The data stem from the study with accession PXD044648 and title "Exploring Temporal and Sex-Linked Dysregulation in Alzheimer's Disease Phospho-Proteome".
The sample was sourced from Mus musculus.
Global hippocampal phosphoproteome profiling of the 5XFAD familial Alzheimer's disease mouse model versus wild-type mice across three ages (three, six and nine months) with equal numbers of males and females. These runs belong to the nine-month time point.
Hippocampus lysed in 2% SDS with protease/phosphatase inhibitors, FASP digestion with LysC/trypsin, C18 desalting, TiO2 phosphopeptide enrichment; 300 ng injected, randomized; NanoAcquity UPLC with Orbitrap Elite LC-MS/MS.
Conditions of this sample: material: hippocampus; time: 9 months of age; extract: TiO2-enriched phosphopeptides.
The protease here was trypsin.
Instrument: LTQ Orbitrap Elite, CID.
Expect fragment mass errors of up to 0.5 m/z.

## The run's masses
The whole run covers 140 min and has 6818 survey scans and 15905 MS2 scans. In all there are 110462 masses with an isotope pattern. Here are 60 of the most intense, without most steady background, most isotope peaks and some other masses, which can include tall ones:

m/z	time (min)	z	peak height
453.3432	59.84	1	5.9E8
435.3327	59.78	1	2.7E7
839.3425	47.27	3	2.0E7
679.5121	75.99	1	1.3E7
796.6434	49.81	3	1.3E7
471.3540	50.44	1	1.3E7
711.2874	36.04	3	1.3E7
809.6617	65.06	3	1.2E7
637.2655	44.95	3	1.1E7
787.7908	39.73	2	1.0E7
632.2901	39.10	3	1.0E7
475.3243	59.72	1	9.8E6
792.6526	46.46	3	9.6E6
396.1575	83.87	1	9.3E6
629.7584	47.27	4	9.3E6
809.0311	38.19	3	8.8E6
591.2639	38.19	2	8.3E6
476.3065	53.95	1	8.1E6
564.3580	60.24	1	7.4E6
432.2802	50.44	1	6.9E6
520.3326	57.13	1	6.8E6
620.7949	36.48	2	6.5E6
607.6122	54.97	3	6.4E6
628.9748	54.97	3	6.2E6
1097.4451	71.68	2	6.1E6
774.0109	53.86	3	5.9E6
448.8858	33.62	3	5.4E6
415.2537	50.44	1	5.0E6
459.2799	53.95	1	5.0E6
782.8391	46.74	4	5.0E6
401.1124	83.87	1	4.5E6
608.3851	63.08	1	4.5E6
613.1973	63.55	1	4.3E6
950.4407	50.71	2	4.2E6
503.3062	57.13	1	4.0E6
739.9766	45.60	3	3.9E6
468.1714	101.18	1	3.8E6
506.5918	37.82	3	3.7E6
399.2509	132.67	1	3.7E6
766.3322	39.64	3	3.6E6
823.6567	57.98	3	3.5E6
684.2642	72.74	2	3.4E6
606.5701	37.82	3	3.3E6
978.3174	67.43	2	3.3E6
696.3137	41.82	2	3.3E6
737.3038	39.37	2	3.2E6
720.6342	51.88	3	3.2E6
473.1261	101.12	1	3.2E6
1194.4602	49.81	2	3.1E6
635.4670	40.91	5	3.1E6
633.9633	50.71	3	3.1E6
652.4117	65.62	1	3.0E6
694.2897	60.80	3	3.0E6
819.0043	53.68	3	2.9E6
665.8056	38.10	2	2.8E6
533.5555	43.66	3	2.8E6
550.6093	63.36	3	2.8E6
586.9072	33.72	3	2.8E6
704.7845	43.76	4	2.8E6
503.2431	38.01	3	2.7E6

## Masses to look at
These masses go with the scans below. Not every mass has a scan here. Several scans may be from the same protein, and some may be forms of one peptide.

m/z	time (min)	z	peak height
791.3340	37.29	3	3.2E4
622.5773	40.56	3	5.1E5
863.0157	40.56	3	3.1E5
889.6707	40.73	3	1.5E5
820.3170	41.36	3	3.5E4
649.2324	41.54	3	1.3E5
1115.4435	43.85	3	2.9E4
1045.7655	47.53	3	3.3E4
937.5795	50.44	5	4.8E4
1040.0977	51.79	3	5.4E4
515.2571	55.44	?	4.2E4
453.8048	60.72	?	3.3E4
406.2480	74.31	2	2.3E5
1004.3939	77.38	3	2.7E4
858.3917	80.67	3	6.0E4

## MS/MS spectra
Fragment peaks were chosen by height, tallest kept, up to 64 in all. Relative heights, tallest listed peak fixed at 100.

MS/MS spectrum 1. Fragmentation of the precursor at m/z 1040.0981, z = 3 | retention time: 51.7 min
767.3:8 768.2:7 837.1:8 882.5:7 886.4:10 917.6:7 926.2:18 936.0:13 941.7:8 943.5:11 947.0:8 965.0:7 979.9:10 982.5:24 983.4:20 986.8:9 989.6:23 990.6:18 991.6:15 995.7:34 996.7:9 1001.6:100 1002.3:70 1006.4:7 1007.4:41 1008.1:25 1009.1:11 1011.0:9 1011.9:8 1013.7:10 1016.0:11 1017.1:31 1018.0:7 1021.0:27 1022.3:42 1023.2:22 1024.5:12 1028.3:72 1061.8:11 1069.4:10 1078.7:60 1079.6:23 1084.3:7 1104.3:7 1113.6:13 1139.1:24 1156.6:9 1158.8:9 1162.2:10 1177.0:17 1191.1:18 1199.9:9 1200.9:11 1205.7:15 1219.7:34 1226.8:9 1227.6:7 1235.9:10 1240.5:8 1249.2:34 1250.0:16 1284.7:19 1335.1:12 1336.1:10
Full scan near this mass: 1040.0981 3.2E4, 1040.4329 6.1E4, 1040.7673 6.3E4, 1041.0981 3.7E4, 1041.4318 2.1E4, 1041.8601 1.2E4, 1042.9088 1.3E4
Putative peptide: SSSSTTASSS[+79.9663]PSTVVHSAHSEAADSTEMGDK
Certainty: moderate, 70%
Close rivals: SSSSTTASSSPS[+79.9663]TVVHSAHSEAADSTEMGDK [very weak, 10%]; SSSSTTASS[+79.9663]SPSTVVHSAHSEAADSTEMGDK [very weak, 10%]
Too few site-determining ions to place the modification firmly.
Source protein: MAP kinase-activating death domain protein (Madd, Q80U28)
Peak annotations (top candidate):
767.3: y7
837.1: y16++
882.5: y8
886.4: y17++
936.0: y18++
986.8: y19++
1006.4: y10-H2O
1007.4: precursor-H3PO4+++
1024.5: y10
1078.7: y21++
1162.2: y22++
1205.7: y23++
1240.5: y12
1249.2: y24++
1284.7: y25++
1335.1: y26++ or b27++

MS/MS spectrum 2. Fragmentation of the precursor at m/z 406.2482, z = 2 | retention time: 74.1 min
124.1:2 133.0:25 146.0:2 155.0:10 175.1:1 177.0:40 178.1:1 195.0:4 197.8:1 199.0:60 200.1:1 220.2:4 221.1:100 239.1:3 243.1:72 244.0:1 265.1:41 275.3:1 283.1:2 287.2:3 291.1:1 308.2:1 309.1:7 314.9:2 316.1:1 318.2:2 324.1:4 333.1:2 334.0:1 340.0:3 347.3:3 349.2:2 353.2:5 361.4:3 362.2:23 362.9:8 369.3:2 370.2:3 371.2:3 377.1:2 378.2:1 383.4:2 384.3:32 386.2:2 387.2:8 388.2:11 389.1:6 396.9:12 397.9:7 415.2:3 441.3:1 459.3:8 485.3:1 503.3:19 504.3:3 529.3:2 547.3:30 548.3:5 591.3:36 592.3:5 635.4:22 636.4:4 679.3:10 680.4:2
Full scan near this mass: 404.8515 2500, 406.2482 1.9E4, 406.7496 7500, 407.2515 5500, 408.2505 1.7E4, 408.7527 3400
Putative peptide: TPKPRGR
Certainty: weak, 40%
Source protein: Small ribosomal subunit protein mS31 (Mrps31, Q61733), if the peptide is right
Peak annotations:
199.0: b2
243.1: y4++
309.1: b3-H2O
370.2: y3-H2O
388.2: y3

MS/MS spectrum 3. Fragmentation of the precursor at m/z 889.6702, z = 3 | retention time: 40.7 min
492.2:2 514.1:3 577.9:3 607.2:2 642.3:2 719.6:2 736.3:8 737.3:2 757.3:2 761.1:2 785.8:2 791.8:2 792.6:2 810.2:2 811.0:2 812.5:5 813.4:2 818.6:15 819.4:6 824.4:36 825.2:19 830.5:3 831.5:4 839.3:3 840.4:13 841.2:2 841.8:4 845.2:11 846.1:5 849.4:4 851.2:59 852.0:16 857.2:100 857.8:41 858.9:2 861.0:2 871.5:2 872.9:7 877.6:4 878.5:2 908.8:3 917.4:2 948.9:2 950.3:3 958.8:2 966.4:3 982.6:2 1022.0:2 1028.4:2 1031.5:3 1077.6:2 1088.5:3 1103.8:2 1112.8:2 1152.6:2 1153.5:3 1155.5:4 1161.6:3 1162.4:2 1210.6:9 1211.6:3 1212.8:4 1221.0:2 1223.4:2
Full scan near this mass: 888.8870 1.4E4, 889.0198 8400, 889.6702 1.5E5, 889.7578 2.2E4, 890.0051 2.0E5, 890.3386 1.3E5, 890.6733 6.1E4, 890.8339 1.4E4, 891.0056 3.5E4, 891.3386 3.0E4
Putative peptide: KNDGVKES[+79.9663]SES[+79.9663]TNT[+79.9663]TIEDEDTK
Certainty: very weak, 15%
Close rivals: KNDGVKES[+79.9663]SES[+79.9663]T[+79.9663]NTTIEDEDTK [very weak, 15%]; KNDGVKESS[+79.9663]ES[+79.9663]TNT[+79.9663]TIEDEDTK [very weak, 10%]; KNDGVKESS[+79.9663]ES[+79.9663]T[+79.9663]NTTIEDEDTK [very weak, 10%]
Too few site-determining ions to place the modification firmly.
Source protein: Calcium/calmodulin-dependent protein kinase type II subunit alpha (Camk2a, P11798), if the peptide is right
Peak annotations (top candidate):
514.1: b5
607.2: y5
736.3: y6
737.3: y6 isotope
757.3: y12++
840.4: b8-H3PO4
841.2: b8-H3PO4 isotope
849.4: y7
857.2: precursor-H3PO4+++
861.0: b15-H3PO4++
917.4: b16-H3PO4++
948.9: y15++
950.3: y8
966.4: b16++
1028.4: y17-H3PO4++
1088.5: b18++
1155.5: y19++
1161.6: b20-H3PO4++
1210.6: b20++

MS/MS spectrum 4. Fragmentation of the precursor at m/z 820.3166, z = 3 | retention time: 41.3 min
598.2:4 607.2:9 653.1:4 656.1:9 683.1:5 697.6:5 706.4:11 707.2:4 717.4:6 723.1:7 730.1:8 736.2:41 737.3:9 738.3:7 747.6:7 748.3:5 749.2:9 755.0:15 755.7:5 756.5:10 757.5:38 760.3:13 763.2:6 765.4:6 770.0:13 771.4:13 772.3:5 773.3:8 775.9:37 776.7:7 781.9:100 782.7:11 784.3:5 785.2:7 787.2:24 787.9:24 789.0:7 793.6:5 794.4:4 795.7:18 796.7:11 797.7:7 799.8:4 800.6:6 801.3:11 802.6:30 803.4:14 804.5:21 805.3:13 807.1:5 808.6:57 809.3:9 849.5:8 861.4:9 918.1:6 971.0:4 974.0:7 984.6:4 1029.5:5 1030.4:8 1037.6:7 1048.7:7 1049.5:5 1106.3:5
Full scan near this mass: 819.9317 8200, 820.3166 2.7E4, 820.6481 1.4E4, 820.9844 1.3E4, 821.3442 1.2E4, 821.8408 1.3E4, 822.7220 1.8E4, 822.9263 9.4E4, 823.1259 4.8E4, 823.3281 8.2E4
Putative peptide: NDGVKESS[+79.9663]ES[+79.9663]TNTTIEDEDTK
Certainty: very weak, 15%
Close rivals: NDGVKES[+79.9663]SES[+79.9663]TNTTIEDEDTK [very weak, 15%]; NDGVKESS[+79.9663]ESTNT[+79.9663]TIEDEDTK [very weak, 10%]; NDGVKESS[+79.9663]EST[+79.9663]NTTIEDEDTK [very weak, 10%]
Too few site-determining ions to place the modification firmly.
Source protein: Calcium/calmodulin-dependent protein kinase type II subunit alpha (Camk2a, P11798), if the peptide is right
Peak annotations (top candidate):
607.2: y5
656.1: b12-H3PO4++
706.4: b13-H3PO4++
717.4: y12++
736.2: y6
737.3: y6 isotope
781.9: y13++
787.9: precursor-H3PO4+++
849.5: y7

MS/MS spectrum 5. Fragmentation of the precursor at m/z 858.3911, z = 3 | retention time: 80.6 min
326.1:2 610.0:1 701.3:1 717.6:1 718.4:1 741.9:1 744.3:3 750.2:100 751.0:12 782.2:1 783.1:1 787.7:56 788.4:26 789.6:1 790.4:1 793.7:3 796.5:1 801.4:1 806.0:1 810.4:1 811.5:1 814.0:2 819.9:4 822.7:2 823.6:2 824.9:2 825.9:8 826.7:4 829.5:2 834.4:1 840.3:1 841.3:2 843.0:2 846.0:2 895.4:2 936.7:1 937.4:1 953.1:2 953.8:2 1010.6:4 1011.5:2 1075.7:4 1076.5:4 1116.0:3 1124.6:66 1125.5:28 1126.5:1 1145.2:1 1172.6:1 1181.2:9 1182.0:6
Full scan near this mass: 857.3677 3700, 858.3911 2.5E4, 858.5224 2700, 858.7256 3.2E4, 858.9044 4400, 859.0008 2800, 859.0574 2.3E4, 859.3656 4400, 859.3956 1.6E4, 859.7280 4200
Putative peptide: LVLPMDDSEPALNSLDDTRHS[+79.9663]PA
Certainty: weak, 40%
Close rivals: LVLPMDDSEPALNS[+79.9663]LDDTRHSPA [weak, 40%]; LVLPMDDS[+79.9663]EPALNSLDDTRHSPA [very weak, 5%]
Too few site-determining ions to place the modification firmly.
Source protein: Sodium/hydrogen exchanger 6 (Slc9a6, A1L3P4)
Peak annotations (top candidate):
750.2: y20+++
787.7: y14++ or y21+++
825.9: precursor-H3PO4+++
895.4: y16++
953.1: y17++
1010.6: y18++
1075.7: y20-H3PO4++
1124.6: y20++
1181.2: y21++

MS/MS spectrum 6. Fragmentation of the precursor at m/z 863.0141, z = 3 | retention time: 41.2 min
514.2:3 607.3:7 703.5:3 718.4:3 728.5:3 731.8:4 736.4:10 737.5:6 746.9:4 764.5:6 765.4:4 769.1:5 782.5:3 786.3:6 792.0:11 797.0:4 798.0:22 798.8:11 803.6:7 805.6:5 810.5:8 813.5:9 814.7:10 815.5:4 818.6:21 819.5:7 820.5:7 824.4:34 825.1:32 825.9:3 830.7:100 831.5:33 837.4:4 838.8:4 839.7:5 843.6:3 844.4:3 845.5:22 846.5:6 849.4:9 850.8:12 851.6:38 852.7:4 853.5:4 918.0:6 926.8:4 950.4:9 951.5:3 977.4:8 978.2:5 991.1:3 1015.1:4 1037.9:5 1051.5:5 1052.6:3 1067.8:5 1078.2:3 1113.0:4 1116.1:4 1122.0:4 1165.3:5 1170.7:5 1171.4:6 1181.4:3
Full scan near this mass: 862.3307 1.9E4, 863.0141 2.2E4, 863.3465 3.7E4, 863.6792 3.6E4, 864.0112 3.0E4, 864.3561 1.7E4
Putative peptide: KNDGVKES[+79.9663]SES[+79.9663]TNTTIEDEDTK
Certainty: very weak, 25%
Close rivals: KNDGVKES[+79.9663]S[+79.9663]ESTNTTIEDEDTK [very weak, 20%]; KNDGVKESS[+79.9663]ES[+79.9663]TNTTIEDEDTK [very weak, 20%]; KNDGVKES[+79.9663]SEST[+79.9663]NTTIEDEDTK [very weak, 10%]
Too few site-determining ions to place the modification firmly.
Source protein: Calcium/calmodulin-dependent protein kinase type II subunit alpha (Camk2a, P11798), if the peptide is right
Peak annotations (top candidate):
514.2: b5
607.3: y5
736.4: y6
737.5: y6 isotope
814.7: b21+++ or y21-H2O+++
825.1: y14++
830.7: precursor-H3PO4+++
849.4: y7
950.4: y8
951.5: y8 isotope
1051.5: y9
1052.6: y9 isotope

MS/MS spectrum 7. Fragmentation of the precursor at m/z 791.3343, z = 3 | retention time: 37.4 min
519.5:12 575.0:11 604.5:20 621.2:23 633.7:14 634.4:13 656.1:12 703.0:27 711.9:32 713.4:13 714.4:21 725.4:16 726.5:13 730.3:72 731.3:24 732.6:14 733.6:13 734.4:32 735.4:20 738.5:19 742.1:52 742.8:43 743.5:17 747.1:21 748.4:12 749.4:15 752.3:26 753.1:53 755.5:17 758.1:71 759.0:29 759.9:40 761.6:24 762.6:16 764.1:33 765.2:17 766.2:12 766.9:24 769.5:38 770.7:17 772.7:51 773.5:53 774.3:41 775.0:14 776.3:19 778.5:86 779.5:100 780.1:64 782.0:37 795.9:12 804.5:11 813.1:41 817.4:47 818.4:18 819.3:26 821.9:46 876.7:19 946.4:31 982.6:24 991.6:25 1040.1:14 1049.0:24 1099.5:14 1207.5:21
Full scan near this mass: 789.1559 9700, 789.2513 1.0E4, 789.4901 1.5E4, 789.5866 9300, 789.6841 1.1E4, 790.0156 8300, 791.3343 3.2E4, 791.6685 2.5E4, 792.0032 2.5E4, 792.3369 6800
Putative peptide: RSS[+79.9663]PINSQSQTC[+57.0215]ESPNQDTR
Certainty: moderate, 65%
Close rivals: RS[+79.9663]SPINSQSQTC[+57.0215]ESPNQDTR [very weak, 15%]; RSSPINSQS[+79.9663]QTC[+57.0215]ESPNQDTR [very weak, 15%]
Too few site-determining ions to place the modification firmly.
Source protein: Protein unc-80 homolog (Unc80, Q8BLN6)
Peak annotations (top candidate):
519.5: b9++ or y4
604.5: y10++
621.2: b5
633.7: b11++
711.9: y12++
730.3: y6
731.3: y6 isotope
778.5: b13++
817.4: y7
818.4: y7 isotope
819.3: y14++
821.9: b14++
876.7: y15++
946.4: y8
991.6: b17++
1049.0: b18++
1099.5: b19++ or y19-H2O++
1207.5: y10

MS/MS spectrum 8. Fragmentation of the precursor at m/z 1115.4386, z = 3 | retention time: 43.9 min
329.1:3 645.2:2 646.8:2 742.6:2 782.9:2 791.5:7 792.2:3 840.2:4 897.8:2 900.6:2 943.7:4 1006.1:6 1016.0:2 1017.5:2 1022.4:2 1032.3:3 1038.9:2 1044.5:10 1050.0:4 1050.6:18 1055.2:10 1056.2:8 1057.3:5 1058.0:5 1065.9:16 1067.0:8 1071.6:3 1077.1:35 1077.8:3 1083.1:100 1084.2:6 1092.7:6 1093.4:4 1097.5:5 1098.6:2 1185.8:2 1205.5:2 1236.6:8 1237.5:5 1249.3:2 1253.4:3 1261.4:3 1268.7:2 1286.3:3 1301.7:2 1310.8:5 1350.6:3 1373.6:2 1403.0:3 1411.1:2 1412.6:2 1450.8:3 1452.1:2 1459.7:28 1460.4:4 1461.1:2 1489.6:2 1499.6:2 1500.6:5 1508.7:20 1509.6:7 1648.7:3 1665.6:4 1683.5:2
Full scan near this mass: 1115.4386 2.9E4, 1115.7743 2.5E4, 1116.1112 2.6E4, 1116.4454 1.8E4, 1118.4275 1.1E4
Putative peptide: LSLQHTQQNADGQEDGES[+79.9663]ERNS[+79.9663]DGSGDPGR
Certainty: moderate, 80%
Close rivals: LSLQHTQQNADGQEDGES[+79.9663]ERNSDGS[+79.9663]GDPGR [very weak, 5%]
Too few site-determining ions to place the modification firmly.
Source protein: Carboxyl-terminal PDZ ligand of neuronal nitric oxide synthase protein (Nos1ap, Q9D3A8)
Peak annotations (top candidate):
329.1: y3
645.2: y7
897.8: y16++
1050.6: b9
1055.2: y19++
1083.1: precursor-H3PO4+++
1236.6: b11
1237.5: b11 isotope
1301.7: b23-H3PO4++
1350.6: b23++
1373.6: b25-H3PO4++
1403.0: y26-H3PO4++
1452.1: y26++
1459.7: b27-H3PO4++
1499.6: b27-H2O++
1508.7: b27++
1648.7: b15-NH3
1665.6: b15

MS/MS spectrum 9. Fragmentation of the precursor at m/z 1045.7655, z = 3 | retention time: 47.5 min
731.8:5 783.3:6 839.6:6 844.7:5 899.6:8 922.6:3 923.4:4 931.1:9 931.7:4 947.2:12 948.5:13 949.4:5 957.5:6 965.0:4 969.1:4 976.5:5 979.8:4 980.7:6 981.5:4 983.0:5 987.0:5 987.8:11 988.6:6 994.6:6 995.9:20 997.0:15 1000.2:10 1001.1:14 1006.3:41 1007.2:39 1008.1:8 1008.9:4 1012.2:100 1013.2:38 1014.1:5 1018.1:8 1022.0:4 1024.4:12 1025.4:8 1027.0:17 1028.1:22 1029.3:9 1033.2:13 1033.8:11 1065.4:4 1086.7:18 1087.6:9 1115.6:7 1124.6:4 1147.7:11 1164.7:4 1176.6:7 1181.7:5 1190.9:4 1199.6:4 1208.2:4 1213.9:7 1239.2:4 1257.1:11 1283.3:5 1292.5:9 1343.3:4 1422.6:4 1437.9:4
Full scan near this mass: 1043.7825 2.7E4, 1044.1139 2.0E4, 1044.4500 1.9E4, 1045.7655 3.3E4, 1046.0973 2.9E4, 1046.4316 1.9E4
Putative peptide: SSSSTTASSS[+79.9663]PSTVVHSAHSEAADSTEM[+15.9949]GDK via the M+1 peak
Certainty: weak, 50%
Close rivals: SSSSTTASS[+79.9663]SPSTVVHSAHSEAADSTEM[+15.9949]GDK via the M+1 peak [very weak, 15%]
Too few site-determining ions to place the modification firmly.
Source protein: MAP kinase-activating death domain protein (Madd, Q80U28), if the peptide is right
Peak annotations (top candidate):
931.1: b19-H2O++
987.8: y29+++
994.6: y19++
1086.7: y21++
1147.7: b12
1164.7: y23-H3PO4++
1176.6: b24++
1208.2: y24-H3PO4++
1257.1: y24++
1292.5: y25++
1343.3: y26++

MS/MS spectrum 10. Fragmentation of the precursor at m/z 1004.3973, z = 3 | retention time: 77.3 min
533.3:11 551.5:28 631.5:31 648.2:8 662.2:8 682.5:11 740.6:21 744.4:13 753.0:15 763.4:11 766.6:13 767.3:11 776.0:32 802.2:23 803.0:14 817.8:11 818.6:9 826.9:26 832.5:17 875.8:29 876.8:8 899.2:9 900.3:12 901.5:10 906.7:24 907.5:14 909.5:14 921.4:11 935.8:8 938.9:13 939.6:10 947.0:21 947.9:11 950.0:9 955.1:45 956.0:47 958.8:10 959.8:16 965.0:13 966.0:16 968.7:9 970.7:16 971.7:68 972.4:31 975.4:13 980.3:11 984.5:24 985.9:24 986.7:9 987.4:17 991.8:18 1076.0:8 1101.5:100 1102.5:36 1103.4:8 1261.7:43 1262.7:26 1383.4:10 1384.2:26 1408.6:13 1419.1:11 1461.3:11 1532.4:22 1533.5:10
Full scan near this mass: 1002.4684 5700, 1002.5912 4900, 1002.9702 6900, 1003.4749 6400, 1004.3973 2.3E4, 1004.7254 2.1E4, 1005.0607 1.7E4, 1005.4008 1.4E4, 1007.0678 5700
Putative peptide: ATDS[+79.9663]HSDS[+79.9663]EEELAAFC[+57.0215]PQLDDSTVAR
Certainty: very weak, 25%
Close rivals: ATDS[+79.9663]HS[+79.9663]DSEEELAAFC[+57.0215]PQLDDSTVAR [very weak, 20%]; ATDSHS[+79.9663]DS[+79.9663]EEELAAFC[+57.0215]PQLDDSTVAR [very weak, 20%]; AT[+79.9663]DSHSDS[+79.9663]EEELAAFC[+57.0215]PQLDDSTVAR [very weak, 10%]
Too few site-determining ions to place the modification firmly.
Source protein: Reticulophagy regulator 3 (Retreg3, Q9CQV4), if the peptide is right
Peak annotations (top candidate):
533.3: y5
631.5: y11++
648.2: y6
682.5: b12-H3PO4++
740.6: y13++
763.4: y7
776.0: y14++
802.2: b14++
826.9: b15-H3PO4++
832.5: y15++
875.8: b15++
956.0: b16++
971.7: precursor-H3PO4+++
987.4: y9-NH3
1076.0: b19-H3PO4++
1101.5: y10
1102.5: y10 isotope
1261.7: y11
1262.7: y11 isotope
1383.4: b24++
1408.6: y12
1419.1: b25++
1461.3: b12
1532.4: b13
1533.5: b13 isotope

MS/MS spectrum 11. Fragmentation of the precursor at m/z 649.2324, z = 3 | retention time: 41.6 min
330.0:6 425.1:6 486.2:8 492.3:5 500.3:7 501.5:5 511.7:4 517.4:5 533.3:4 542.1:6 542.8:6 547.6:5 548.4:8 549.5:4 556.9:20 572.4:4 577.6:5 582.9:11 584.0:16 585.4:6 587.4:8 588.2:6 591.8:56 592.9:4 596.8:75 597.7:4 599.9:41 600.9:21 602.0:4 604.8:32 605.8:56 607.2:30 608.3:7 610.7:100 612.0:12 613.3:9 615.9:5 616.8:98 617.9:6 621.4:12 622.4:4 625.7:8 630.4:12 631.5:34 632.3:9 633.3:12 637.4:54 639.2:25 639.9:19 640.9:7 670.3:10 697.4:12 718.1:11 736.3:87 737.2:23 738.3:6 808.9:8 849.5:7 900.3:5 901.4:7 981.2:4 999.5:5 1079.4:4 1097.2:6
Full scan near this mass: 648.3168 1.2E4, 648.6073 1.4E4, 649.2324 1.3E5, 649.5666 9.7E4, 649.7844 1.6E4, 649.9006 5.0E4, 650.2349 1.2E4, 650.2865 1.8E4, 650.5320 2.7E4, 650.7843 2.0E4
Putative peptide: ES[+79.9663]S[+79.9663]ESTNTTIEDEDTK
Certainty: very weak, 25%
Close rivals: ESS[+79.9663]ES[+79.9663]TNTTIEDEDTK [very weak, 20%]; ES[+79.9663]SES[+79.9663]TNTTIEDEDTK [very weak, 20%]; ESS[+79.9663]EST[+79.9663]NTTIEDEDTK [very weak, 5%]
Too few site-determining ions to place the modification firmly.
Source protein: Calcium/calmodulin-dependent protein kinase type II subunit alpha (Camk2a, P11798), if the peptide is right
Peak annotations (top candidate):
492.3: y4
500.3: b9-H3PO4++
556.9: b10-H3PO4++
596.8: b10-H2O++
605.8: b10++
607.2: y5
608.3: y5 isotope
616.8: precursor-H3PO4+++
621.4: b11-H3PO4++
670.3: b11++
736.3: y6
737.2: y6 isotope
849.5: y7
999.5: b9-H3PO4
1097.2: b9

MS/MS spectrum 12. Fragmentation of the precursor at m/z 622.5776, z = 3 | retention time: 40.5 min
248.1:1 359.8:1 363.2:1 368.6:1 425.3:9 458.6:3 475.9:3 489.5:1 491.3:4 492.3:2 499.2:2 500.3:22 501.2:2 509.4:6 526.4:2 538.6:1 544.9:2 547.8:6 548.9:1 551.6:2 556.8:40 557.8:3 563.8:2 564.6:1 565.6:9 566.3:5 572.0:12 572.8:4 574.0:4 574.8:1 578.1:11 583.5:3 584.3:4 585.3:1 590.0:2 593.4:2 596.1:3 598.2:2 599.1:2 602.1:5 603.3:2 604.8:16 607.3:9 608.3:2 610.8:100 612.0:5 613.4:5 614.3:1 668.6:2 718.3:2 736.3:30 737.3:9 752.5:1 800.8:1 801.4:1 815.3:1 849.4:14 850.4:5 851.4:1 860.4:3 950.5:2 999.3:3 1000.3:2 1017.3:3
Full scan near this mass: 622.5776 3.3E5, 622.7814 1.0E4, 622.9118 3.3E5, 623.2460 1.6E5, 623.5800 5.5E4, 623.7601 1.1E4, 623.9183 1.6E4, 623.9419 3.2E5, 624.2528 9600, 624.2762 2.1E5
Putative peptide: ESSES[+79.9663]TNTTIEDEDTK
Certainty: weak, 40%
Close rivals: ESS[+79.9663]ESTNTTIEDEDTK [very weak, 30%]; ES[+79.9663]SESTNTTIEDEDTK [very weak, 25%]
Too few site-determining ions to place the modification firmly.
Source protein: Calcium/calmodulin-dependent protein kinase type II subunit alpha (Camk2a, P11798)
Peak annotations (top candidate):
425.3: y7++
458.6: b8++
475.9: y8++
500.3: b9-H2O++
509.4: b9++
526.4: y9++
556.8: b10-H2O++
565.6: b10++
572.0: a5
583.5: y10++
607.3: y5
608.3: y5 isotope
718.3: y6-H2O
736.3: y6
737.3: y6 isotope
849.4: y7
850.4: y7 isotope
950.5: y8
999.3: b9-H2O
1000.3: b9-H2O isotope
1017.3: b9

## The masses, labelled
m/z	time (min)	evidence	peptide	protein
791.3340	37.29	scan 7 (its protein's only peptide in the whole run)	RSS[+79.9663]PINSQSQTC[+57.0215]ESPNQDTR (site uncertain)	Unc80 (rests on one peptide)
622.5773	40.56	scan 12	ESSES[+79.9663]TNTTIEDEDTK (site uncertain)	Camk2a
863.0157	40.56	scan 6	KNDGVKES[+79.9663]SES[+79.9663]TNTTIEDEDTK (only a guess)	Camk2a, if the peptide is right
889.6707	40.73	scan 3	KNDGVKES[+79.9663]SES[+79.9663]TNT[+79.9663]TIEDEDTK (only a guess)	Camk2a, if the peptide is right
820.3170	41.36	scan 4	NDGVKESS[+79.9663]ES[+79.9663]TNTTIEDEDTK (only a guess)	Camk2a, if the peptide is right
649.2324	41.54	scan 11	ES[+79.9663]S[+79.9663]ESTNTTIEDEDTK (only a guess)	Camk2a, if the peptide is right
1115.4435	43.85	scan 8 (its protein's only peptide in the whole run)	LSLQHTQQNADGQEDGES[+79.9663]ERNS[+79.9663]DGSGDPGR (site uncertain)	Nos1ap (rests on one peptide)
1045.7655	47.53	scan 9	SSSSTTASSS[+79.9663]PSTVVHSAHSEAADSTEM[+15.9949]GDK via the M+1 peak (only a guess)	Madd, if the peptide is right
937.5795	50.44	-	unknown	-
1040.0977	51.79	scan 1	SSSSTTASSS[+79.9663]PSTVVHSAHSEAADSTEMGDK (site uncertain)	Madd
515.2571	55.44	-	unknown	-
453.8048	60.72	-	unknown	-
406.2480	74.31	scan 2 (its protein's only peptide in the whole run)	TPKPRGR (only a guess)	Mrps31, if the peptide is right (rests on one peptide)
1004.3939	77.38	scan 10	ATDS[+79.9663]HSDS[+79.9663]EEELAAFC[+57.0215]PQLDDSTVAR (only a guess)	Retreg3, if the peptide is right
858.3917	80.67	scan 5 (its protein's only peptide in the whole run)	LVLPMDDSEPALNSLDDTRHS[+79.9663]PA (site uncertain)	Slc9a6 (rests on one peptide)